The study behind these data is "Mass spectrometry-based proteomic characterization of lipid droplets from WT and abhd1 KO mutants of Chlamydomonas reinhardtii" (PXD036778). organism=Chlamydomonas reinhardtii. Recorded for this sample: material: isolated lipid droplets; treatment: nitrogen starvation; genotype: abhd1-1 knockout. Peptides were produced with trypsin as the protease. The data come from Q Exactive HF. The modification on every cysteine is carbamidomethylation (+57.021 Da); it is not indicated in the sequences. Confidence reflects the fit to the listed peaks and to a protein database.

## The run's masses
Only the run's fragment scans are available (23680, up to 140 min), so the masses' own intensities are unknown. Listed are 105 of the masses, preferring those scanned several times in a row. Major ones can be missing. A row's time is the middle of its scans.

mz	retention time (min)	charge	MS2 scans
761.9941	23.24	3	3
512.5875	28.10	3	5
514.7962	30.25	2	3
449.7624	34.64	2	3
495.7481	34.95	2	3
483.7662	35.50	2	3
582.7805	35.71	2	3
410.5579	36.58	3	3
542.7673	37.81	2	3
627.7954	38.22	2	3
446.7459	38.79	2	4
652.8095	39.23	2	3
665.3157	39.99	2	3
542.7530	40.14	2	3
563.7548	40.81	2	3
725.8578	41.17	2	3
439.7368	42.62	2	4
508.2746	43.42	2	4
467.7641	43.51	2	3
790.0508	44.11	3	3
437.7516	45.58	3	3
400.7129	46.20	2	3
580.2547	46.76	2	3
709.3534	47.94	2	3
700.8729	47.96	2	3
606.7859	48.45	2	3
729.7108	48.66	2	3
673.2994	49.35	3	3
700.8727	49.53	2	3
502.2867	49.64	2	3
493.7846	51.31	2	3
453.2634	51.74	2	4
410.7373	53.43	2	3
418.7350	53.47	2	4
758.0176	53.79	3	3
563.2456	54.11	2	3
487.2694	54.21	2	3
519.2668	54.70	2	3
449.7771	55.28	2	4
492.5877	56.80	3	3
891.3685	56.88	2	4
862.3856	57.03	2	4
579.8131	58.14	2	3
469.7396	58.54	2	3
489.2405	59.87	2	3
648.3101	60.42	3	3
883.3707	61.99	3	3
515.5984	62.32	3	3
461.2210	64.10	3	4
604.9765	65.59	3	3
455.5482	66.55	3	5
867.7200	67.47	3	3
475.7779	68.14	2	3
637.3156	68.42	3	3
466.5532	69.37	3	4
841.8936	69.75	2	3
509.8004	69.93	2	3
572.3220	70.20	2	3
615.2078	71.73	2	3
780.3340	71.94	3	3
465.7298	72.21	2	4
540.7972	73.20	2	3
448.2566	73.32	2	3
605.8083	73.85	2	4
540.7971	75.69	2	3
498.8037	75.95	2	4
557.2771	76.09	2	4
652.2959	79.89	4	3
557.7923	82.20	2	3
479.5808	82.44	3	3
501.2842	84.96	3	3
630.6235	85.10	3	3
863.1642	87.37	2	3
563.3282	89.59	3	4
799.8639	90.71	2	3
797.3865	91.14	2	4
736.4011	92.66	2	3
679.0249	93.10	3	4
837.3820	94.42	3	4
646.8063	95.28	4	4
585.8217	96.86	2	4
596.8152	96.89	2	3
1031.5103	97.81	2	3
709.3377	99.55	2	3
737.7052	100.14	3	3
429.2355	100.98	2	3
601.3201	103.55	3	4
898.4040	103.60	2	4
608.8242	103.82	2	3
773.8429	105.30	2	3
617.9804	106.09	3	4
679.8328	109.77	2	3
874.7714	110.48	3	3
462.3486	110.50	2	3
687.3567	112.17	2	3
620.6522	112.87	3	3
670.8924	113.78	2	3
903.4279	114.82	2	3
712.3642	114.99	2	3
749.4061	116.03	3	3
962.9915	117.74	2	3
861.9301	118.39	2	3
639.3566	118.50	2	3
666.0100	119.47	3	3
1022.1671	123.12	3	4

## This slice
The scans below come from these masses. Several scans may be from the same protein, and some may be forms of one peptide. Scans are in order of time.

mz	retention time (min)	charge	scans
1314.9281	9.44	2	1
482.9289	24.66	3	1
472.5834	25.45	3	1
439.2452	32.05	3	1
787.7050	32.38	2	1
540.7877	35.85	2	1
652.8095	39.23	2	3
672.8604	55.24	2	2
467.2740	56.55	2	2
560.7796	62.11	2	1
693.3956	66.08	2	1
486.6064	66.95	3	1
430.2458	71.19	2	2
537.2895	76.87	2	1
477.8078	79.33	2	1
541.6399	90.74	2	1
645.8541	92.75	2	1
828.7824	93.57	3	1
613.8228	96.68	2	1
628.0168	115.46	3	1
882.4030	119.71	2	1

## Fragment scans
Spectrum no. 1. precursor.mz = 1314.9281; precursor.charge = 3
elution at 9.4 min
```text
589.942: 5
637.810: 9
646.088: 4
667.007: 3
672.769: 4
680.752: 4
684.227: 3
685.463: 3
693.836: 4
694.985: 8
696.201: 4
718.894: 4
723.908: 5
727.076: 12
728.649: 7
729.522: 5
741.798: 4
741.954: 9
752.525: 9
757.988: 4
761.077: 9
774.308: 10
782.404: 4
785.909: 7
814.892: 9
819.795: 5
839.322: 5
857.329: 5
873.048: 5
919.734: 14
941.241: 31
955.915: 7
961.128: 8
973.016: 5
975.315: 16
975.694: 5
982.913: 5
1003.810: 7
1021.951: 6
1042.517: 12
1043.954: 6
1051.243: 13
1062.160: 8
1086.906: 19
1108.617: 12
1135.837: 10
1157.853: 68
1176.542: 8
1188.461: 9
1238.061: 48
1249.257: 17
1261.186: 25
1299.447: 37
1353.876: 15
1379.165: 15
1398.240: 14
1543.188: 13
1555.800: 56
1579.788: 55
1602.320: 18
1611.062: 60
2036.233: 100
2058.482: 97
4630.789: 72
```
Candidate: no reliable match

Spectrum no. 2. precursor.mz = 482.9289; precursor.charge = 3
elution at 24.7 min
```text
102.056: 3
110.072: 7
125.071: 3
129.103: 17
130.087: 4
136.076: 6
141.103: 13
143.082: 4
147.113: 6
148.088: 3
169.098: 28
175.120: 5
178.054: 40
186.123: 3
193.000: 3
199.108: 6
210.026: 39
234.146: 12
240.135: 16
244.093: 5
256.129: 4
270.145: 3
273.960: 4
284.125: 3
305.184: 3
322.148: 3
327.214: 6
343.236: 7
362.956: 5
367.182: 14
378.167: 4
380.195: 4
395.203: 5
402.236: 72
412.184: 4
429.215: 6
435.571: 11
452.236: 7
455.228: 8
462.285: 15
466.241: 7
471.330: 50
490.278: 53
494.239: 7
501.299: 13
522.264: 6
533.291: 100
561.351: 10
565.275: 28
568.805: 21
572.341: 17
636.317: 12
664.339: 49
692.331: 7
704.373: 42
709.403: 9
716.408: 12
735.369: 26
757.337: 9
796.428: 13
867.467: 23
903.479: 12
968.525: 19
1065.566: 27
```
Candidate: AAPAAPTASHAVPASK
Assignment confidence: 0.99
Peak identities:
```text
102.056: 3 = ?
110.072: 7 = imm H
125.071: 3 = b2-H2O
129.103: 17 = y1-H2O
130.087: 4 = y1-NH3
136.076: 6 = ?
141.103: 13 = ?
143.082: 4 = b2
147.113: 6 = y1
148.088: 3 = ?
169.098: 28 = ?
175.120: 5 = ?
178.054: 40 = ?
186.123: 3 = ?
193.000: 3 = ?
199.108: 6 = ?
210.026: 39 = ?
234.146: 12 = y2
240.135: 16 = b3
244.093: 5 = ?
256.129: 4 = internal PAS
270.145: 3 = internal APT
273.960: 4 = ?
284.125: 3 = ?
305.184: 3 = y3
322.148: 3 = ?
327.214: 6 = ?
343.236: 7 = ?
362.956: 5 = ?
367.182: 14 = ?
378.167: 4 = ?
380.195: 4 = ?
395.203: 5 = internal SHAV
402.236: 72 = y4
412.184: 4 = ?
429.215: 6 = b10-H2O^2
435.571: 11 = y14^3
452.236: 7 = ?
455.228: 8 = ?
462.285: 15 = ?
466.241: 7 = ?
471.330: 50 = ?
490.278: 53 = ?
494.239: 7 = internal PTASH
501.299: 13 = y5
522.264: 6 = ?
533.291: 100 = y11^2
561.351: 10 = ?
565.275: 28 = internal PTASHA
568.805: 21 = y12^2
572.341: 17 = y6
636.317: 12 = ?
664.339: 49 = ?
692.331: 7 = ?
704.373: 42 = ?
709.403: 9 = y7
716.408: 12 = ?
735.369: 26 = ?
757.337: 9 = ?
796.428: 13 = y8
867.467: 23 = y9
903.479: 12 = ?
968.525: 19 = y10
1065.566: 27 = y11
```

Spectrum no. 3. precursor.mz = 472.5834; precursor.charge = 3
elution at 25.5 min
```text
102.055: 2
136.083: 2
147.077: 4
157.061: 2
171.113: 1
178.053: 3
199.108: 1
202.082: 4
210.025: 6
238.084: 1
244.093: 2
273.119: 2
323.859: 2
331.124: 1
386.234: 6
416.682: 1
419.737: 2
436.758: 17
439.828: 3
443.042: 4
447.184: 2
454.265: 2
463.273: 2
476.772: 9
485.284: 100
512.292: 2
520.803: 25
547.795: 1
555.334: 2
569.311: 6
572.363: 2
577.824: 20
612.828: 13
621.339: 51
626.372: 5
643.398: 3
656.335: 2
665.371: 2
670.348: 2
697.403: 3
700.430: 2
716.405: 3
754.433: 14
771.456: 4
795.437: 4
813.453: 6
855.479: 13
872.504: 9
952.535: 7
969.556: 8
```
Candidate: SSSNAPTGAAGALRR
Assignment confidence: 0.99
Peak identities:
```text
102.055: 2 = ?
136.083: 2 = ?
147.077: 4 = a2
157.061: 2 = b2-H2O
171.113: 1 = internal PT-CO
178.053: 3 = ?
199.108: 1 = internal PT
202.082: 4 = internal SN
210.025: 6 = ?
238.084: 1 = ?
244.093: 2 = b3-H2O
273.119: 2 = internal SNA
323.859: 2 = ?
331.124: 1 = ?
386.234: 6 = y8^2
416.682: 1 = ?
419.737: 2 = ?
436.758: 17 = y9^2
439.828: 3 = ?
443.042: 4 = ?
447.184: 2 = b5
454.265: 2 = ?
463.273: 2 = ?
476.772: 9 = y10-NH3^2
485.284: 100 = y10^2
512.292: 2 = y11-NH3^2
520.803: 25 = y11^2
547.795: 1 = ?
555.334: 2 = y5-NH3
569.311: 6 = y12-NH3^2
572.363: 2 = y5
577.824: 20 = y12^2
612.828: 13 = y13-NH3^2
621.339: 51 = y13^2
626.372: 5 = y6-NH3
643.398: 3 = y6
656.335: 2 = y14-NH3^2
665.371: 2 = ?
670.348: 2 = ?
697.403: 3 = ?
700.430: 2 = ?
716.405: 3 = ?
754.433: 14 = y8-NH3
771.456: 4 = y8
795.437: 4 = ?
813.453: 6 = ?
855.479: 13 = y9-NH3
872.504: 9 = y9
952.535: 7 = y10-NH3
969.556: 8 = y10
```

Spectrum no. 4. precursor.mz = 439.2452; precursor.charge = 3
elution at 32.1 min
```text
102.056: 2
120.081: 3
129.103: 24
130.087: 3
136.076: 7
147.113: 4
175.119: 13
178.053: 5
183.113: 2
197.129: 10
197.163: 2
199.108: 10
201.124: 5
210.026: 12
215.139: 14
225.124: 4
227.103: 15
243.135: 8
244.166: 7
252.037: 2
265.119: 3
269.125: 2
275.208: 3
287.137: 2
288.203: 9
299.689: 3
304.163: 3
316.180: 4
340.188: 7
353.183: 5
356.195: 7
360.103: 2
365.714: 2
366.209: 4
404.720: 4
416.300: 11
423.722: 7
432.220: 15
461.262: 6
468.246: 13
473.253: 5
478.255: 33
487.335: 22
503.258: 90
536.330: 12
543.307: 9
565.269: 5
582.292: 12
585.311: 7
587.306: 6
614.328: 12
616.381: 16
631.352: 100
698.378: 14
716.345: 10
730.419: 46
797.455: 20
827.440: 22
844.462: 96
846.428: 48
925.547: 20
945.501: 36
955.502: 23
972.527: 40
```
Candidate: KLEVDDEAKLR
Assignment confidence: 0.99
Peak identities:
```text
102.056: 2 = imm E
120.081: 3 = ?
129.103: 24 = ?
130.087: 3 = ?
136.076: 7 = ?
147.113: 4 = ?
175.119: 13 = y1
178.053: 5 = ?
183.113: 2 = ?
197.129: 10 = ?
197.163: 2 = ?
199.108: 10 = ?
201.124: 5 = ?
210.026: 12 = ?
215.139: 14 = ?
225.124: 4 = ?
227.103: 15 = ?
243.135: 8 = ?
244.166: 7 = ?
252.037: 2 = ?
265.119: 3 = ?
269.125: 2 = ?
275.208: 3 = ?
287.137: 2 = ?
288.203: 9 = y2
299.689: 3 = y5-H2O^2
304.163: 3 = ?
316.180: 4 = ?
340.188: 7 = ?
353.183: 5 = ?
356.195: 7 = ?
360.103: 2 = ?
365.714: 2 = ?
366.209: 4 = y6^2
404.720: 4 = ?
416.300: 11 = y3
423.722: 7 = y7^2
432.220: 15 = ?
461.262: 6 = ?
468.246: 13 = ?
473.253: 5 = y8^2
478.255: 33 = ?
487.335: 22 = y4
503.258: 90 = ?
536.330: 12 = ?
543.307: 9 = ?
565.269: 5 = ?
582.292: 12 = ?
585.311: 7 = y10-H2O^2
587.306: 6 = ?
614.328: 12 = ?
616.381: 16 = y5
631.352: 100 = ?
698.378: 14 = ?
716.345: 10 = ?
730.419: 46 = ?
797.455: 20 = ?
827.440: 22 = ?
844.462: 96 = ?
846.428: 48 = y7
925.547: 20 = ?
945.501: 36 = y8
955.502: 23 = ?
972.527: 40 = ?
```

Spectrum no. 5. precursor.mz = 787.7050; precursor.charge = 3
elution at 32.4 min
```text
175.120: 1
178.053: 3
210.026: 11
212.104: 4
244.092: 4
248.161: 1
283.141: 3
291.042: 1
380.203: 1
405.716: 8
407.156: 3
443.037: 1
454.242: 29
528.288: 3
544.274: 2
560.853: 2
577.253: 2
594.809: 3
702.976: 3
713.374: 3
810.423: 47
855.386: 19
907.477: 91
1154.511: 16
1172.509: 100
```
Candidate: RPIDEEDTTDPNAPPGQGPQAR
Assignment confidence: 0.90
Peak identities:
```text
175.120: 1 = y1
178.053: 3 = ?
210.026: 11 = ?
212.104: 4 = internal PN
244.092: 4 = ?
248.161: 1 = ?
283.141: 3 = internal PNA
291.042: 1 = ?
380.203: 1 = ?
405.716: 8 = y8^2
407.156: 3 = ?
443.037: 1 = ?
454.242: 29 = y9^2
528.288: 3 = y5
544.274: 2 = ?
560.853: 2 = ?
577.253: 2 = ?
594.809: 3 = ?
702.976: 3 = ?
713.374: 3 = y7
810.423: 47 = y8
855.386: 19 = b7
907.477: 91 = y9
1154.511: 16 = ?
1172.509: 100 = b10
```

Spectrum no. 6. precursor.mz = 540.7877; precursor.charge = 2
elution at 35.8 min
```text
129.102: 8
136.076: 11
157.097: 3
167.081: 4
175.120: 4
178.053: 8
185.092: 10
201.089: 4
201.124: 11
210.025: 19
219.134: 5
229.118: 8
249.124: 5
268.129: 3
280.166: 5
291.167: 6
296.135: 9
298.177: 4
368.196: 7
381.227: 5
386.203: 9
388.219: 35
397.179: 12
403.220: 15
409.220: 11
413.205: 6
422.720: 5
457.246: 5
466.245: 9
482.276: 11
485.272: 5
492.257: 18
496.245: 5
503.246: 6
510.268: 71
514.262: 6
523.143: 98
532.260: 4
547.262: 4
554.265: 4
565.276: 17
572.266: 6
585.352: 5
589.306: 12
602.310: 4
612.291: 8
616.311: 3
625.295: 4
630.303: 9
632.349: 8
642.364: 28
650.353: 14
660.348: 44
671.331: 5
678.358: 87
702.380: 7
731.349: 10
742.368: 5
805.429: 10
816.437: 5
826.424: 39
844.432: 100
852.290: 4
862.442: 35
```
Candidate: LTGHTPAPSLS
Assignment confidence: 0.90
Peak identities:
```text
129.102: 8 = ?
136.076: 11 = ?
157.097: 3 = internal PS-CO
167.081: 4 = internal PS-H2O
175.120: 4 = ?
178.053: 8 = ?
185.092: 10 = internal PS
201.089: 4 = ?
201.124: 11 = y2-H2O
210.025: 19 = ?
219.134: 5 = y2
229.118: 8 = ?
249.124: 5 = ?
268.129: 3 = ?
280.166: 5 = internal PSL-H2O
291.167: 6 = ?
296.135: 9 = internal TGH
298.177: 4 = internal PSL
368.196: 7 = ?
381.227: 5 = a4
386.203: 9 = ?
388.219: 35 = ?
397.179: 12 = ?
403.220: 15 = y4
409.220: 11 = b4
413.205: 6 = ?
422.720: 5 = b9-H2O^2
457.246: 5 = ?
466.245: 9 = ?
482.276: 11 = a5
485.272: 5 = ?
492.257: 18 = b5-H2O
496.245: 5 = ?
503.246: 6 = ?
510.268: 71 = b5
514.262: 6 = ?
523.143: 98 = ?
532.260: 4 = ?
547.262: 4 = ?
554.265: 4 = ?
565.276: 17 = ?
572.266: 6 = ?
585.352: 5 = ?
589.306: 12 = b6-H2O
602.310: 4 = ?
612.291: 8 = ?
616.311: 3 = ?
625.295: 4 = ?
630.303: 9 = ?
632.349: 8 = ?
642.364: 28 = ?
650.353: 14 = ?
660.348: 44 = b7-H2O
671.331: 5 = ?
678.358: 87 = b7
702.380: 7 = ?
731.349: 10 = ?
742.368: 5 = ?
805.429: 10 = ?
816.437: 5 = ?
826.424: 39 = ?
844.432: 100 = b9-H2O
852.290: 4 = ?
862.442: 35 = b9
```

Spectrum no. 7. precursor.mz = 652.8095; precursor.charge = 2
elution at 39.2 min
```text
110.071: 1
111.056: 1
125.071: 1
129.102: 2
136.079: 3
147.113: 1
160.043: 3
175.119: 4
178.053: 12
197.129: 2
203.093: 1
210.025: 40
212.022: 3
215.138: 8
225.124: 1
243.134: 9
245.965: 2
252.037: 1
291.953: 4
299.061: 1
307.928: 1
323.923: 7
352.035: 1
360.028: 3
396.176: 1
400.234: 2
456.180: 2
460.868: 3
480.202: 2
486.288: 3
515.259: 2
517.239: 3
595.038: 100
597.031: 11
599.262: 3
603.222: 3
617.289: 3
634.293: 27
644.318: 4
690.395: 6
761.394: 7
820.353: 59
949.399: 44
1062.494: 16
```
Candidate: unassigned

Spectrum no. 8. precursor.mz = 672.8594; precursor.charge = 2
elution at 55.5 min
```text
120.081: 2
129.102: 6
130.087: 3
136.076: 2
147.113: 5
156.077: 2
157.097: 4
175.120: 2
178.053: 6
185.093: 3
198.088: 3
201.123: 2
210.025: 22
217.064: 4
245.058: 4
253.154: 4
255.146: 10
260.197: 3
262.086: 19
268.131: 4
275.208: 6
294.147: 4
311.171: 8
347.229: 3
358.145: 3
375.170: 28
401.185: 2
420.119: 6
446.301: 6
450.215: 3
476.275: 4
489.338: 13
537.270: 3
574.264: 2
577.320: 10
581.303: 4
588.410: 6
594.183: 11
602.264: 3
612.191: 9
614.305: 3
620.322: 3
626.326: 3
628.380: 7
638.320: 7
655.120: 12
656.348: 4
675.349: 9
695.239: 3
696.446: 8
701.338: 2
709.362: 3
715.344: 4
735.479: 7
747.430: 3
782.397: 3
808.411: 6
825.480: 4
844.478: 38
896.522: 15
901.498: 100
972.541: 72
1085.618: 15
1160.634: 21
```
Candidate: SPTYAEHLSVIK
Assignment confidence: 0.90
Peak identities:
```text
120.081: 2 = ?
129.102: 6 = y1-H2O
130.087: 3 = y1-NH3
136.076: 2 = imm Y
147.113: 5 = y1
156.077: 2 = ?
157.097: 4 = a2
175.120: 2 = ?
178.053: 6 = ?
185.093: 3 = b2
198.088: 3 = ?
201.123: 2 = ?
210.025: 22 = ?
217.064: 4 = ?
245.058: 4 = ?
253.154: 4 = ?
255.146: 10 = ?
260.197: 3 = y2
262.086: 19 = ?
268.131: 4 = b3-H2O
275.208: 6 = ?
294.147: 4 = ?
311.171: 8 = ?
347.229: 3 = ?
358.145: 3 = ?
375.170: 28 = ?
401.185: 2 = ?
420.119: 6 = ?
446.301: 6 = y4
450.215: 3 = b8^2
476.275: 4 = ?
489.338: 13 = ?
537.270: 3 = ?
574.264: 2 = ?
577.320: 10 = ?
581.303: 4 = ?
588.410: 6 = ?
594.183: 11 = ?
602.264: 3 = ?
612.191: 9 = ?
614.305: 3 = ?
620.322: 3 = ?
626.326: 3 = ?
628.380: 7 = ?
638.320: 7 = ?
655.120: 12 = ?
656.348: 4 = ?
675.349: 9 = ?
695.239: 3 = ?
696.446: 8 = y6
701.338: 2 = ?
709.362: 3 = ?
715.344: 4 = ?
735.479: 7 = ?
747.430: 3 = ?
782.397: 3 = ?
808.411: 6 = ?
825.480: 4 = y7
844.478: 38 = ?
896.522: 15 = y8
901.498: 100 = ?
972.541: 72 = ?
1085.618: 15 = ?
1160.634: 21 = y10
```
Looks chimeric with: M[Oxidation]NLAGPGLTETVK (2+), giving b2 262.09, y3 347.23, b3 375.17, y4 476.28, y5 577.32, y7 747.43, y8 844.48, y9 901.50, y10 972.54, y11 1085.62

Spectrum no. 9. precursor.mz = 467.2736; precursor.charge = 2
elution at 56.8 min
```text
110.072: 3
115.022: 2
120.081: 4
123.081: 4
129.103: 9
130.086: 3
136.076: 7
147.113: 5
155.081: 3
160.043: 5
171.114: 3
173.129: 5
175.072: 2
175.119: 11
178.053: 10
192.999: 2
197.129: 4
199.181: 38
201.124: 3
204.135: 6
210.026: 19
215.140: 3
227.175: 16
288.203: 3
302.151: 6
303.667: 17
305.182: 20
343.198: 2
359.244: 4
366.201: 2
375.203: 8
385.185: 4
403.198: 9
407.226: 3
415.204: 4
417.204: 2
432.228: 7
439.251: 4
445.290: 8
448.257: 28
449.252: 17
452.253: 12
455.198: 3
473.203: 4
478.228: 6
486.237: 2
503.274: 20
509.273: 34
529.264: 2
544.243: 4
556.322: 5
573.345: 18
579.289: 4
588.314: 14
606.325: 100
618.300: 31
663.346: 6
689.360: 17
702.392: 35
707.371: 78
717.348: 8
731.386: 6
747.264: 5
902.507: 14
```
Candidate: LITPGFTGK
Assignment confidence: 0.99
Peak identities:
```text
110.072: 3 = ?
115.022: 2 = ?
120.081: 4 = imm F
123.081: 4 = ?
129.103: 9 = y1-H2O
130.086: 3 = y1-NH3
136.076: 7 = ?
147.113: 5 = y1
155.081: 3 = internal PG
160.043: 5 = ?
171.114: 3 = ?
173.129: 5 = ?
175.072: 2 = ?
175.119: 11 = ?
178.053: 10 = ?
192.999: 2 = ?
197.129: 4 = internal IT-H2O
199.181: 38 = a2
201.124: 3 = ?
204.135: 6 = y2
210.026: 19 = ?
215.140: 3 = internal IT
227.175: 16 = b2
288.203: 3 = ?
302.151: 6 = internal PGF
303.667: 17 = y6^2
305.182: 20 = y3
343.198: 2 = ?
359.244: 4 = ?
366.201: 2 = ?
375.203: 8 = ?
385.185: 4 = ?
403.198: 9 = internal TPGF
407.226: 3 = ?
415.204: 4 = ?
417.204: 2 = ?
432.228: 7 = ?
439.251: 4 = ?
445.290: 8 = ?
448.257: 28 = ?
449.252: 17 = ?
452.253: 12 = y4
455.198: 3 = ?
473.203: 4 = ?
478.228: 6 = ?
486.237: 2 = ?
503.274: 20 = ?
509.273: 34 = y5
529.264: 2 = ?
544.243: 4 = ?
556.322: 5 = ?
573.345: 18 = ?
579.289: 4 = ?
588.314: 14 = y6-H2O
606.325: 100 = y6
618.300: 31 = ?
663.346: 6 = ?
689.360: 17 = y7-H2O
702.392: 35 = ?
707.371: 78 = y7
717.348: 8 = ?
731.386: 6 = ?
747.264: 5 = ?
902.507: 14 = ?
```

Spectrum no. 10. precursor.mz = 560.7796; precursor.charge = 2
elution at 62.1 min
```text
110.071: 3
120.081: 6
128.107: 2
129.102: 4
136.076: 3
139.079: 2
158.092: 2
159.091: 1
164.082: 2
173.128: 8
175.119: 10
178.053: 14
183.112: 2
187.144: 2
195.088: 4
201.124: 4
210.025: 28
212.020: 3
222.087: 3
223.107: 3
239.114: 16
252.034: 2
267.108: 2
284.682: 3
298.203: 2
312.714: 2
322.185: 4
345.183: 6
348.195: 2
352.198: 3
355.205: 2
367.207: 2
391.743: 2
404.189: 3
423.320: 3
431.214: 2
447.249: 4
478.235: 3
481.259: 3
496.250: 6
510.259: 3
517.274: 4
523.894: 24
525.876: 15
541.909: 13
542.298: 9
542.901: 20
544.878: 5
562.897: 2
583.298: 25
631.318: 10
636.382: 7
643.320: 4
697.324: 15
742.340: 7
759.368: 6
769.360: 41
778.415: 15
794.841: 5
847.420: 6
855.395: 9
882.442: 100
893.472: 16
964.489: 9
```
Candidate: THLADNFFR
Assignment confidence: 0.99
Peak identities:
```text
110.071: 3 = imm H
120.081: 6 = imm F
128.107: 2 = ?
129.102: 4 = ?
136.076: 3 = ?
139.079: 2 = ?
158.092: 2 = y1-NH3
159.091: 1 = ?
164.082: 2 = ?
173.128: 8 = ?
175.119: 10 = y1
178.053: 14 = ?
183.112: 2 = ?
187.144: 2 = ?
195.088: 4 = ?
201.124: 4 = ?
210.025: 28 = ?
212.020: 3 = ?
222.087: 3 = ?
223.107: 3 = ?
239.114: 16 = b2
252.034: 2 = ?
267.108: 2 = ?
284.682: 3 = ?
298.203: 2 = ?
312.714: 2 = ?
322.185: 4 = y2
345.183: 6 = ?
348.195: 2 = ?
352.198: 3 = b3
355.205: 2 = ?
367.207: 2 = ?
391.743: 2 = ?
404.189: 3 = ?
423.320: 3 = ?
431.214: 2 = ?
447.249: 4 = ?
478.235: 3 = ?
481.259: 3 = ?
496.250: 6 = ?
510.259: 3 = y8^2
517.274: 4 = ?
523.894: 24 = ?
525.876: 15 = ?
541.909: 13 = ?
542.298: 9 = ?
542.901: 20 = ?
544.878: 5 = ?
562.897: 2 = ?
583.298: 25 = y4
631.318: 10 = ?
636.382: 7 = ?
643.320: 4 = ?
697.324: 15 = ?
742.340: 7 = ?
759.368: 6 = ?
769.360: 41 = y6
778.415: 15 = ?
794.841: 5 = ?
847.420: 6 = ?
855.395: 9 = ?
882.442: 100 = y7
893.472: 16 = ?
964.489: 9 = ?
```

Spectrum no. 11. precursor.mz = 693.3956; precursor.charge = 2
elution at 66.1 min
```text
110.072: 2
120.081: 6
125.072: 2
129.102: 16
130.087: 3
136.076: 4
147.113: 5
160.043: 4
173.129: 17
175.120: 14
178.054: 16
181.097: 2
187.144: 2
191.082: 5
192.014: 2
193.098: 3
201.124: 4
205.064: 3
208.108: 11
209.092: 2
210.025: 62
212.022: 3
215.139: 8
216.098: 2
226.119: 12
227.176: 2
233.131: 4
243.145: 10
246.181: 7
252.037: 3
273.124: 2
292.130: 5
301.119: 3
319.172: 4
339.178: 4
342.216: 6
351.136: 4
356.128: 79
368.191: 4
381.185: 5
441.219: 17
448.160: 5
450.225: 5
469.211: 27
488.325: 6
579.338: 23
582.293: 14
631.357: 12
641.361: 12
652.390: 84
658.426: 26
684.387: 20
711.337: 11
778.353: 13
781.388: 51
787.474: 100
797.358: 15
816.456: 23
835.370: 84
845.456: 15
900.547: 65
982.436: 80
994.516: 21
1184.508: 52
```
Candidate: QPM[Oxidation]LLEAVNKVK
Assignment confidence: 0.99
Peak identities:
```text
110.072: 2 = ?
120.081: 6 = ?
125.072: 2 = ?
129.102: 16 = y1-H2O
130.087: 3 = y1-NH3
136.076: 4 = ?
147.113: 5 = y1
160.043: 4 = ?
173.129: 17 = ?
175.120: 14 = ?
178.054: 16 = ?
181.097: 2 = ?
187.144: 2 = ?
191.082: 5 = ?
192.014: 2 = ?
193.098: 3 = ?
201.124: 4 = ?
205.064: 3 = ?
208.108: 11 = b2-H2O
209.092: 2 = b2-NH3
210.025: 62 = ?
212.022: 3 = ?
215.139: 8 = ?
216.098: 2 = ?
226.119: 12 = b2
227.176: 2 = internal LL
233.131: 4 = ?
243.145: 10 = internal NK
246.181: 7 = y2
252.037: 3 = ?
273.124: 2 = ?
292.130: 5 = ?
301.119: 3 = ?
319.172: 4 = ?
339.178: 4 = ?
342.216: 6 = internal VNK
351.136: 4 = ?
356.128: 79 = b3-NH3
368.191: 4 = ?
381.185: 5 = ?
441.219: 17 = ?
448.160: 5 = ?
450.225: 5 = ?
469.211: 27 = b4-NH3
488.325: 6 = y4
579.338: 23 = ?
582.293: 14 = b5-NH3
631.357: 12 = ?
641.361: 12 = ?
652.390: 84 = ?
658.426: 26 = y6
684.387: 20 = precursor-H2O^2
711.337: 11 = b6-NH3
778.353: 13 = ?
781.388: 51 = b7-H2O
787.474: 100 = y7
797.358: 15 = ?
816.456: 23 = ?
835.370: 84 = ?
845.456: 15 = ?
900.547: 65 = y8
982.436: 80 = ?
994.516: 21 = b9-H2O
1184.508: 52 = ?
```

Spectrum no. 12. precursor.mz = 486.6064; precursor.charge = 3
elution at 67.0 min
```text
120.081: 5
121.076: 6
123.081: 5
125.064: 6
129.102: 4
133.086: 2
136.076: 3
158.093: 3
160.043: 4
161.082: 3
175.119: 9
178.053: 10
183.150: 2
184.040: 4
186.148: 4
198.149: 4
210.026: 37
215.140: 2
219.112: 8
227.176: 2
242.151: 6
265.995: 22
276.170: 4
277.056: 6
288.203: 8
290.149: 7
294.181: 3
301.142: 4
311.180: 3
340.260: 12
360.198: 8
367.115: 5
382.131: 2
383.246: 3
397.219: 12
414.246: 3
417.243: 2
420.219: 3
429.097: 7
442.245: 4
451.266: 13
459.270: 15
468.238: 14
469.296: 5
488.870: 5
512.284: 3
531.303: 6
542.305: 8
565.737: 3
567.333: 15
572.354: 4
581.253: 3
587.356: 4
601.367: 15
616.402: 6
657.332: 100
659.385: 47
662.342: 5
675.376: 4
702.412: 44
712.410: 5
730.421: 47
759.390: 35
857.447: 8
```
Candidate: RVSAQDVTLAELR
Assignment confidence: 0.99
Peak identities:
```text
120.081: 5 = b2-NH3^2
121.076: 6 = ?
123.081: 5 = ?
125.064: 6 = ?
129.102: 4 = ?
133.086: 2 = ?
136.076: 3 = ?
158.093: 3 = y1-NH3
160.043: 4 = ?
161.082: 3 = ?
175.119: 9 = y1
178.053: 10 = ?
183.150: 2 = ?
184.040: 4 = ?
186.148: 4 = ?
198.149: 4 = ?
210.026: 37 = ?
215.140: 2 = ?
219.112: 8 = ?
227.176: 2 = ?
242.151: 6 = ?
265.995: 22 = ?
276.170: 4 = ?
277.056: 6 = ?
288.203: 8 = y2
290.149: 7 = ?
294.181: 3 = ?
301.142: 4 = ?
311.180: 3 = ?
340.260: 12 = ?
360.198: 8 = ?
367.115: 5 = ?
382.131: 2 = ?
383.246: 3 = ?
397.219: 12 = b4-NH3
414.246: 3 = b4
417.243: 2 = y3
420.219: 3 = b8-H2O^2
429.097: 7 = ?
442.245: 4 = ?
451.266: 13 = ?
459.270: 15 = ?
468.238: 14 = ?
469.296: 5 = ?
488.870: 5 = ?
512.284: 3 = b10-H2O^2
531.303: 6 = ?
542.305: 8 = b5
565.737: 3 = ?
567.333: 15 = ?
572.354: 4 = ?
581.253: 3 = ?
587.356: 4 = ?
601.367: 15 = y5
616.402: 6 = ?
657.332: 100 = b6
659.385: 47 = ?
662.342: 5 = ?
675.376: 4 = ?
702.412: 44 = y6
712.410: 5 = ?
730.421: 47 = ?
759.390: 35 = ?
857.447: 8 = b8
```
Looks chimeric with: AGLASLVGQR (2+), giving b3 242.15, y3 360.20, y4 459.27, y5 572.35, y6 659.39, y7 730.42

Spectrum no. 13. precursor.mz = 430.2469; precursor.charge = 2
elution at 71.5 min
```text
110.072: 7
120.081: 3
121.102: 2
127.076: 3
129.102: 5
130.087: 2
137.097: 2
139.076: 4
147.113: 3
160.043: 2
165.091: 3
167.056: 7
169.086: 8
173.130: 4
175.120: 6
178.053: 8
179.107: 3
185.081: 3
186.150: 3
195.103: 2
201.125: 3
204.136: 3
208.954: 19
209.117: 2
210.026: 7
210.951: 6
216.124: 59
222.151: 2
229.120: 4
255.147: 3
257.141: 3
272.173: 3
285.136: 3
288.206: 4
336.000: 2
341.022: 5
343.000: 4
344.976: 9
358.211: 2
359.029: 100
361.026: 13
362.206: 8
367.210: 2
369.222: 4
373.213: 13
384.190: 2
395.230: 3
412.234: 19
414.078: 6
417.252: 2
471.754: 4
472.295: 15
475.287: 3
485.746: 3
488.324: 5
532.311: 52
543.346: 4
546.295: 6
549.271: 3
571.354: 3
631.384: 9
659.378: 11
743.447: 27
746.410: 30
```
Candidate: LSLEELR
Assignment confidence: 0.90
Peak identities:
```text
110.072: 7 = ?
120.081: 3 = ?
121.102: 2 = ?
127.076: 3 = ?
129.102: 5 = ?
130.087: 2 = ?
137.097: 2 = ?
139.076: 4 = ?
147.113: 3 = ?
160.043: 2 = ?
165.091: 3 = ?
167.056: 7 = ?
169.086: 8 = ?
173.130: 4 = a2
175.120: 6 = y1
178.053: 8 = ?
179.107: 3 = ?
185.081: 3 = ?
186.150: 3 = ?
195.103: 2 = ?
201.125: 3 = b2
204.136: 3 = ?
208.954: 19 = ?
209.117: 2 = ?
210.026: 7 = ?
210.951: 6 = ?
216.124: 59 = ?
222.151: 2 = ?
229.120: 4 = ?
255.147: 3 = ?
257.141: 3 = ?
272.173: 3 = ?
285.136: 3 = ?
288.206: 4 = y2
336.000: 2 = ?
341.022: 5 = ?
343.000: 4 = ?
344.976: 9 = ?
358.211: 2 = ?
359.029: 100 = ?
361.026: 13 = ?
362.206: 8 = ?
367.210: 2 = ?
369.222: 4 = ?
373.213: 13 = ?
384.190: 2 = ?
395.230: 3 = ?
412.234: 19 = ?
414.078: 6 = ?
417.252: 2 = y3
471.754: 4 = ?
472.295: 15 = ?
475.287: 3 = ?
485.746: 3 = ?
488.324: 5 = ?
532.311: 52 = ?
543.346: 4 = ?
546.295: 6 = y4
549.271: 3 = ?
571.354: 3 = ?
631.384: 9 = ?
659.378: 11 = y5
743.447: 27 = ?
746.410: 30 = y6
```

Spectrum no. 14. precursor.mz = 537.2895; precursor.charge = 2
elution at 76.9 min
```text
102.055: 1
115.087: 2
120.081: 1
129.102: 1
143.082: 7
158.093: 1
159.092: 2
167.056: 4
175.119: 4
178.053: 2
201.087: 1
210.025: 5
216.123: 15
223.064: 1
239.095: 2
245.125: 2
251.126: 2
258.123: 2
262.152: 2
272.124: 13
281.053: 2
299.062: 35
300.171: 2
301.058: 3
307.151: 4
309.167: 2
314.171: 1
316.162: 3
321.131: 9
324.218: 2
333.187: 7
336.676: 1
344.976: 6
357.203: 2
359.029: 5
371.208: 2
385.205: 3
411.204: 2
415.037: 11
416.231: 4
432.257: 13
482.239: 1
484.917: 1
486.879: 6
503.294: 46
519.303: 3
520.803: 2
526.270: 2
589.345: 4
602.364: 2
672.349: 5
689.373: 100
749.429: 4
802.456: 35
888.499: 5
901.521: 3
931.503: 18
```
Candidate: AAELWAVASR
Assignment confidence: 0.99
Peak identities:
```text
102.055: 1 = imm E
115.087: 2 = a2
120.081: 1 = ?
129.102: 1 = ?
143.082: 7 = b2
158.093: 1 = y1-NH3
159.092: 2 = imm W
167.056: 4 = ?
175.119: 4 = y1
178.053: 2 = ?
201.087: 1 = internal AE
210.025: 5 = ?
216.123: 15 = ?
223.064: 1 = ?
239.095: 2 = ?
245.125: 2 = y2-NH3
251.126: 2 = ?
258.123: 2 = internal WA
262.152: 2 = y2
272.124: 13 = b3
281.053: 2 = ?
299.062: 35 = ?
300.171: 2 = internal LW
301.058: 3 = ?
307.151: 4 = ?
309.167: 2 = ?
314.171: 1 = internal AEL
316.162: 3 = y3-NH3
321.131: 9 = ?
324.218: 2 = ?
333.187: 7 = y3
336.676: 1 = y6-NH3^2
344.976: 6 = ?
357.203: 2 = ?
359.029: 5 = ?
371.208: 2 = internal LWA
385.205: 3 = b4
411.204: 2 = ?
415.037: 11 = ?
416.231: 4 = ?
432.257: 13 = y4
482.239: 1 = ?
484.917: 1 = ?
486.879: 6 = ?
503.294: 46 = y5
519.303: 3 = ?
520.803: 2 = ?
526.270: 2 = ?
589.345: 4 = ?
602.364: 2 = ?
672.349: 5 = y6-NH3
689.373: 100 = y6
749.429: 4 = ?
802.456: 35 = y7
888.499: 5 = ?
901.521: 3 = ?
931.503: 18 = y8
```

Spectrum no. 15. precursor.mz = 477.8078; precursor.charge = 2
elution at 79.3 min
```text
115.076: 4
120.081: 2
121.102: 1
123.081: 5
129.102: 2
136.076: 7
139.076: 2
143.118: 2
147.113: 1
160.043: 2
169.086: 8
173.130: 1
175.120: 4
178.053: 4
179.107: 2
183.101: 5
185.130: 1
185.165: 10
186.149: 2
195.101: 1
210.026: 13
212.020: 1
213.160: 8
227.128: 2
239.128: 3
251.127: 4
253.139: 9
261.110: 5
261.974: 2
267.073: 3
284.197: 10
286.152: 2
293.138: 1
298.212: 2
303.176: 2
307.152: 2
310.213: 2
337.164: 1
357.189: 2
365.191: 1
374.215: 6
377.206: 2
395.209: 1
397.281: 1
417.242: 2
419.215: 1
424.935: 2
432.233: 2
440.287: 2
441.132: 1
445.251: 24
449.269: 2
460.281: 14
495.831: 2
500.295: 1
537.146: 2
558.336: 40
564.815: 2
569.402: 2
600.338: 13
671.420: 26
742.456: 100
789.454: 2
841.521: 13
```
Candidate: IVALLAAAGR
Assignment confidence: 0.99
Peak identities:
```text
115.076: 4 = ?
120.081: 2 = ?
121.102: 1 = ?
123.081: 5 = ?
129.102: 2 = ?
136.076: 7 = ?
139.076: 2 = ?
143.118: 2 = ?
147.113: 1 = ?
160.043: 2 = ?
169.086: 8 = ?
173.130: 1 = ?
175.120: 4 = y1
178.053: 4 = ?
179.107: 2 = ?
183.101: 5 = ?
185.130: 1 = internal AL
185.165: 10 = a2
186.149: 2 = ?
195.101: 1 = ?
210.026: 13 = ?
212.020: 1 = ?
213.160: 8 = b2
227.128: 2 = ?
239.128: 3 = ?
251.127: 4 = ?
253.139: 9 = ?
261.110: 5 = ?
261.974: 2 = ?
267.073: 3 = ?
284.197: 10 = b3
286.152: 2 = y3-NH3
293.138: 1 = ?
298.212: 2 = internal ALL
303.176: 2 = y3
307.152: 2 = ?
310.213: 2 = ?
337.164: 1 = ?
357.189: 2 = y4-NH3
365.191: 1 = ?
374.215: 6 = y4
377.206: 2 = ?
395.209: 1 = ?
397.281: 1 = b4
417.242: 2 = ?
419.215: 1 = ?
424.935: 2 = ?
432.233: 2 = ?
440.287: 2 = ?
441.132: 1 = ?
445.251: 24 = y5
449.269: 2 = ?
460.281: 14 = ?
495.831: 2 = ?
500.295: 1 = ?
537.146: 2 = ?
558.336: 40 = y6
564.815: 2 = ?
569.402: 2 = ?
600.338: 13 = ?
671.420: 26 = y7
742.456: 100 = y8
789.454: 2 = ?
841.521: 13 = y9
```

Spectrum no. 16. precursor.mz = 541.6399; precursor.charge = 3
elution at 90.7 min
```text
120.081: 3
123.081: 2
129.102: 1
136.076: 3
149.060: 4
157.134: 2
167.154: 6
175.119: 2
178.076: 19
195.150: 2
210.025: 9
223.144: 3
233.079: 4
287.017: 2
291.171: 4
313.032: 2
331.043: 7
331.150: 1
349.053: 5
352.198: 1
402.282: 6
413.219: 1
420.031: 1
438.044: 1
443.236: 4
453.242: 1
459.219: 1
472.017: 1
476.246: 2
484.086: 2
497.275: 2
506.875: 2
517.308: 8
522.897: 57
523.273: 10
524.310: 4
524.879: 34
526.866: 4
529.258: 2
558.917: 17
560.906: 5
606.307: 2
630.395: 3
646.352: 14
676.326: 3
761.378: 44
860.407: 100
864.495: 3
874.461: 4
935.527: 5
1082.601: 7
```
Candidate: ALNNKFASFIDKVR
Assignment confidence: 0.90
Peak identities:
```text
120.081: 3 = imm F
123.081: 2 = ?
129.102: 1 = ?
136.076: 3 = ?
149.060: 4 = ?
157.134: 2 = a2
167.154: 6 = ?
175.119: 2 = y1
178.076: 19 = ?
195.150: 2 = ?
210.025: 9 = ?
223.144: 3 = ?
233.079: 4 = ?
287.017: 2 = ?
291.171: 4 = ?
313.032: 2 = ?
331.043: 7 = ?
331.150: 1 = ?
349.053: 5 = ?
352.198: 1 = ?
402.282: 6 = y3
413.219: 1 = b4
420.031: 1 = ?
438.044: 1 = ?
443.236: 4 = ?
453.242: 1 = ?
459.219: 1 = ?
472.017: 1 = ?
476.246: 2 = ?
484.086: 2 = ?
497.275: 2 = ?
506.875: 2 = ?
517.308: 8 = y4
522.897: 57 = ?
523.273: 10 = ?
524.310: 4 = ?
524.879: 34 = ?
526.866: 4 = ?
529.258: 2 = ?
558.917: 17 = ?
560.906: 5 = ?
606.307: 2 = ?
630.395: 3 = y5
646.352: 14 = ?
676.326: 3 = ?
761.378: 44 = ?
860.407: 100 = ?
864.495: 3 = y7
874.461: 4 = ?
935.527: 5 = y8
1082.601: 7 = y9
```

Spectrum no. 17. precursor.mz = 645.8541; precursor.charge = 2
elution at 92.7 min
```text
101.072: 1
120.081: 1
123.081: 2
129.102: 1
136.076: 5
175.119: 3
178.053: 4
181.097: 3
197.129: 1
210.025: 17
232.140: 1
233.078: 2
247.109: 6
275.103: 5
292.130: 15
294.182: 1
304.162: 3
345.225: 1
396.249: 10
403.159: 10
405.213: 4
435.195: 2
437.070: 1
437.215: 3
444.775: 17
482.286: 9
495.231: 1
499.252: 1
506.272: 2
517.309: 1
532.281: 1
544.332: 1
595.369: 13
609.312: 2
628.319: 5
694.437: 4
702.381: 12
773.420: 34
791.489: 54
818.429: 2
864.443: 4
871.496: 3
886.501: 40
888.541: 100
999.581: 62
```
Candidate: YQIIAGIVEER
Assignment confidence: 0.99
Peak identities:
```text
101.072: 1 = imm Q
120.081: 1 = ?
123.081: 2 = ?
129.102: 1 = ?
136.076: 5 = imm Y
175.119: 3 = y1
178.053: 4 = ?
181.097: 3 = ?
197.129: 1 = ?
210.025: 17 = ?
232.140: 1 = ?
233.078: 2 = ?
247.109: 6 = ?
275.103: 5 = b2-NH3
292.130: 15 = b2
294.182: 1 = ?
304.162: 3 = y2
345.225: 1 = ?
396.249: 10 = ?
403.159: 10 = ?
405.213: 4 = b3
435.195: 2 = ?
437.070: 1 = ?
437.215: 3 = ?
444.775: 17 = ?
482.286: 9 = ?
495.231: 1 = ?
499.252: 1 = ?
506.272: 2 = ?
517.309: 1 = ?
532.281: 1 = y4
544.332: 1 = ?
595.369: 13 = ?
609.312: 2 = ?
628.319: 5 = ?
694.437: 4 = ?
702.381: 12 = y6
773.420: 34 = y7
791.489: 54 = ?
818.429: 2 = ?
864.443: 4 = ?
871.496: 3 = ?
886.501: 40 = y8
888.541: 100 = ?
999.581: 62 = y9
```

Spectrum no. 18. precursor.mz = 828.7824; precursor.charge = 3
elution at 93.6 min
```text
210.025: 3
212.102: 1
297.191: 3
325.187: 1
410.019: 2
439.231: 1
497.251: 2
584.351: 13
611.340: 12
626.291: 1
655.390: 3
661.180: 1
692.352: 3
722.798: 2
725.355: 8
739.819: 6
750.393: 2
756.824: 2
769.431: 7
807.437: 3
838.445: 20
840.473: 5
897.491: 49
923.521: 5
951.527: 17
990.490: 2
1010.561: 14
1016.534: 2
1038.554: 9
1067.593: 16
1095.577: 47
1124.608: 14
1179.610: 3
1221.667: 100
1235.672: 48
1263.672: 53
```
Candidate: RPQDEVLLSGPAPGGIGANAPQAIR
Assignment confidence: 0.99
Peak identities:
```text
210.025: 3 = ?
212.102: 1 = internal PGG
297.191: 3 = ?
325.187: 1 = internal PGGI
410.019: 2 = ?
439.231: 1 = ?
497.251: 2 = b4
584.351: 13 = y5
611.340: 12 = y13^2
626.291: 1 = b5
655.390: 3 = y6
661.180: 1 = ?
692.352: 3 = ?
722.798: 2 = ?
725.355: 8 = b6
739.819: 6 = ?
750.393: 2 = ?
756.824: 2 = ?
769.431: 7 = y7
807.437: 3 = ?
838.445: 20 = b7
840.473: 5 = y8
897.491: 49 = y9
923.521: 5 = ?
951.527: 17 = b8
990.490: 2 = ?
1010.561: 14 = y10
1016.534: 2 = ?
1038.554: 9 = b9
1067.593: 16 = y11
1095.577: 47 = b10
1124.608: 14 = y12
1179.610: 3 = ?
1221.667: 100 = y13
1235.672: 48 = a12
1263.672: 53 = b12
```

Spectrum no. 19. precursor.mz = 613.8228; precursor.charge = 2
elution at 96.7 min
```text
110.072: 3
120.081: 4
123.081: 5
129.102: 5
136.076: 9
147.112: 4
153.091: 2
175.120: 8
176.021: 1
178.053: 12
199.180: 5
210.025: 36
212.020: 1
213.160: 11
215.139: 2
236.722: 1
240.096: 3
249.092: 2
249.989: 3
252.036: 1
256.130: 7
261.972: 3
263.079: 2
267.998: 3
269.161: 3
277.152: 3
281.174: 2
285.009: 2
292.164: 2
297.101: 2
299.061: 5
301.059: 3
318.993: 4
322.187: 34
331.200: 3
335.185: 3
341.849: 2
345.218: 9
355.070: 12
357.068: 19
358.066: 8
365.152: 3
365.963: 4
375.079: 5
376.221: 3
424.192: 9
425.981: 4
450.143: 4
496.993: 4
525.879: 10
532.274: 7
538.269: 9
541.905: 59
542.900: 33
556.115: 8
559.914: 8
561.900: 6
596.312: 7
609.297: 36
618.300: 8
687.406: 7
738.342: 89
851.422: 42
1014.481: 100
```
Candidate: VLYIEATDFR
Assignment confidence: 0.99
Peak identities:
```text
110.072: 3 = ?
120.081: 4 = imm F
123.081: 5 = ?
129.102: 5 = ?
136.076: 9 = imm Y
147.112: 4 = ?
153.091: 2 = ?
175.120: 8 = y1
176.021: 1 = ?
178.053: 12 = ?
199.180: 5 = ?
210.025: 36 = ?
212.020: 1 = ?
213.160: 11 = b2
215.139: 2 = ?
236.722: 1 = ?
240.096: 3 = ?
249.092: 2 = ?
249.989: 3 = ?
252.036: 1 = ?
256.130: 7 = ?
261.972: 3 = ?
263.079: 2 = ?
267.998: 3 = ?
269.161: 3 = ?
277.152: 3 = ?
281.174: 2 = ?
285.009: 2 = ?
292.164: 2 = ?
297.101: 2 = ?
299.061: 5 = ?
301.059: 3 = ?
318.993: 4 = ?
322.187: 34 = y2
331.200: 3 = ?
335.185: 3 = ?
341.849: 2 = ?
345.218: 9 = ?
355.070: 12 = ?
357.068: 19 = ?
358.066: 8 = ?
365.152: 3 = ?
365.963: 4 = ?
375.079: 5 = ?
376.221: 3 = b3
424.192: 9 = ?
425.981: 4 = ?
450.143: 4 = ?
496.993: 4 = ?
525.879: 10 = ?
532.274: 7 = ?
538.269: 9 = y4
541.905: 59 = ?
542.900: 33 = ?
556.115: 8 = ?
559.914: 8 = ?
561.900: 6 = ?
596.312: 7 = ?
609.297: 36 = y5
618.300: 8 = ?
687.406: 7 = ?
738.342: 89 = y6
851.422: 42 = y7
1014.481: 100 = y8
```

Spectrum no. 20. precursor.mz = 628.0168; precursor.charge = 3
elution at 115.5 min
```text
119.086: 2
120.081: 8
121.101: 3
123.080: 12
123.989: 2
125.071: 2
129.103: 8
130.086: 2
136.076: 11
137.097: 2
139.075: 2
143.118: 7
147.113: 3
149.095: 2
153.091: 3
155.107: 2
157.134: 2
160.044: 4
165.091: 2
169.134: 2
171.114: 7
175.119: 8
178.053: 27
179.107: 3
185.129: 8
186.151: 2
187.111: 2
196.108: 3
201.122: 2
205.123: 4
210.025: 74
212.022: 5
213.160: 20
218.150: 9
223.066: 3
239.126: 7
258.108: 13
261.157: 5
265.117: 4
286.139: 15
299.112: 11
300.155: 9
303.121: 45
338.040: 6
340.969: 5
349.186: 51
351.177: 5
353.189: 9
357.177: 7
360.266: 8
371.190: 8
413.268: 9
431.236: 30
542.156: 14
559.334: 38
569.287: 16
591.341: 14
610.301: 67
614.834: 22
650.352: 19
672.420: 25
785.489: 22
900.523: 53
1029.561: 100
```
Candidate: VADALLAAQEDILKANAR
Assignment confidence: 0.99
Peak identities:
```text
119.086: 2 = ?
120.081: 8 = ?
121.101: 3 = ?
123.080: 12 = ?
123.989: 2 = ?
125.071: 2 = ?
129.103: 8 = ?
130.086: 2 = ?
136.076: 11 = ?
137.097: 2 = ?
139.075: 2 = ?
143.118: 7 = a2
147.113: 3 = ?
149.095: 2 = ?
153.091: 3 = ?
155.107: 2 = ?
157.134: 2 = ?
160.044: 4 = ?
165.091: 2 = ?
169.134: 2 = ?
171.114: 7 = b2
175.119: 8 = y1
178.053: 27 = ?
179.107: 3 = ?
185.129: 8 = ?
186.151: 2 = ?
187.111: 2 = ?
196.108: 3 = ?
201.122: 2 = ?
205.123: 4 = ?
210.025: 74 = ?
212.022: 5 = ?
213.160: 20 = ?
218.150: 9 = ?
223.066: 3 = ?
239.126: 7 = ?
258.108: 13 = internal ADA
261.157: 5 = ?
265.117: 4 = ?
286.139: 15 = b3
299.112: 11 = ?
300.155: 9 = internal DAL
303.121: 45 = ?
338.040: 6 = ?
340.969: 5 = ?
349.186: 51 = ?
351.177: 5 = ?
353.189: 9 = ?
357.177: 7 = b4
360.266: 8 = ?
371.190: 8 = internal ADAL
413.268: 9 = ?
431.236: 30 = y4
542.156: 14 = ?
559.334: 38 = y5
569.287: 16 = ?
591.341: 14 = ?
610.301: 67 = ?
614.834: 22 = y11^2
650.352: 19 = y12^2
672.420: 25 = y6
785.489: 22 = y7
900.523: 53 = y8
1029.561: 100 = y9
```

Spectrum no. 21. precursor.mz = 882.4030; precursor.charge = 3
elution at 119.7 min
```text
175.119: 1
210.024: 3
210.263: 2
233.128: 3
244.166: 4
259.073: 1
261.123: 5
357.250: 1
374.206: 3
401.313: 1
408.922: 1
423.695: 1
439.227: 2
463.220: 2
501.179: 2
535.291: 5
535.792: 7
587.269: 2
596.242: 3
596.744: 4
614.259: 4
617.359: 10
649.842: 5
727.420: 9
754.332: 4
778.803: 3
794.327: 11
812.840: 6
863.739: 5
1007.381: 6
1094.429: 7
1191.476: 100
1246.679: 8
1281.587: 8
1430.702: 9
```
Candidate: no reliable match

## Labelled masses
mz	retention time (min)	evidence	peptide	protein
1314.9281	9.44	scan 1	unassigned	-
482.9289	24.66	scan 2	AAPAAPTASHAVPASK	Uncharacterized protein (A8JH65)
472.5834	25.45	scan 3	SSSNAPTGAAGALRR	SEC61B
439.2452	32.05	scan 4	KLEVDDEAKLR	40S ribosomal protein S6 (A8J1G8)
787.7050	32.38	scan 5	RPIDEEDTTDPNAPPGQGPQAR	RING-type domain-containing protein (A0A2K3DBC3)
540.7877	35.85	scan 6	LTGHTPAPSLS	Uncharacterized protein (A0A2K3DHN3)
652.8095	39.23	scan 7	unassigned	-
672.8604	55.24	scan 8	SPTYAEHLSVIK	Peroxisomal biogenesis factor 11 (A0A2K3DMT5)
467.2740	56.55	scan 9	LITPGFTGK	Peroxisomal biogenesis factor 11 (A0A2K3DMT5)
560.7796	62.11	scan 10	THLADNFFR	Uncharacterized protein (A0A2K3DHN3)
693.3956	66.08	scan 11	QPM[Oxidation]LLEAVNKVK	Peroxisomal biogenesis factor 11 (A0A2K3DMT5)
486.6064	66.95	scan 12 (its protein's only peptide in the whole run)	RVSAQDVTLAELR	DUF1421 domain-containing protein (A0A2K3D123) (rests on one peptide)
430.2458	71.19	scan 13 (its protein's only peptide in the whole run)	LSLEELR	NADH:ubiquinone reductase (non-electrogenic) (A0A2K3CNE3) (rests on one peptide)
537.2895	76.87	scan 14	AAELWAVASR	Uncharacterized protein (A0A2K3DHN3)
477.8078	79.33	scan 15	IVALLAAAGR	Uncharacterized protein (A8IDT3)
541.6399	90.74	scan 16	ALNNKFASFIDKVR	-
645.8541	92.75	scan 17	YQIIAGIVEER	Uncharacterized protein (A8IDT3)
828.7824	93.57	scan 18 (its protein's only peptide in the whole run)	RPQDEVLLSGPAPGGIGANAPQAIR	Uncharacterized protein (A0A2K3CX45) (rests on one peptide)
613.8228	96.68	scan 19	VLYIEATDFR	glutamine--tRNA ligase (A0A2K3CXL9)
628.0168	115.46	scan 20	VADALLAAQEDILKANAR	glutamate-5-semialdehyde dehydrogenase (A0A2K3DVH9)
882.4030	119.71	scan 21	unassigned	-

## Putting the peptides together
- Scans 6, 10 and 14: 3 peptides of Uncharacterized protein (CHLRE_08g375350v5, A0A2K3DHN3). These scans cover residues 361-369 and 442-462 of its 462 residues.
- Scans 8, 9 and 11: 3 peptides of Peroxisomal biogenesis factor 11 (CHLRE_06g263300v5, A0A2K3DMT5). These scans cover residues 2-13 and 71-91 of its 234 residues.
- Scans 15 and 17: 2 peptides of Uncharacterized protein (CHLRE_03g177350v5, A8IDT3). These scans cover residues 103-112 and 330-340 of its 392 residues.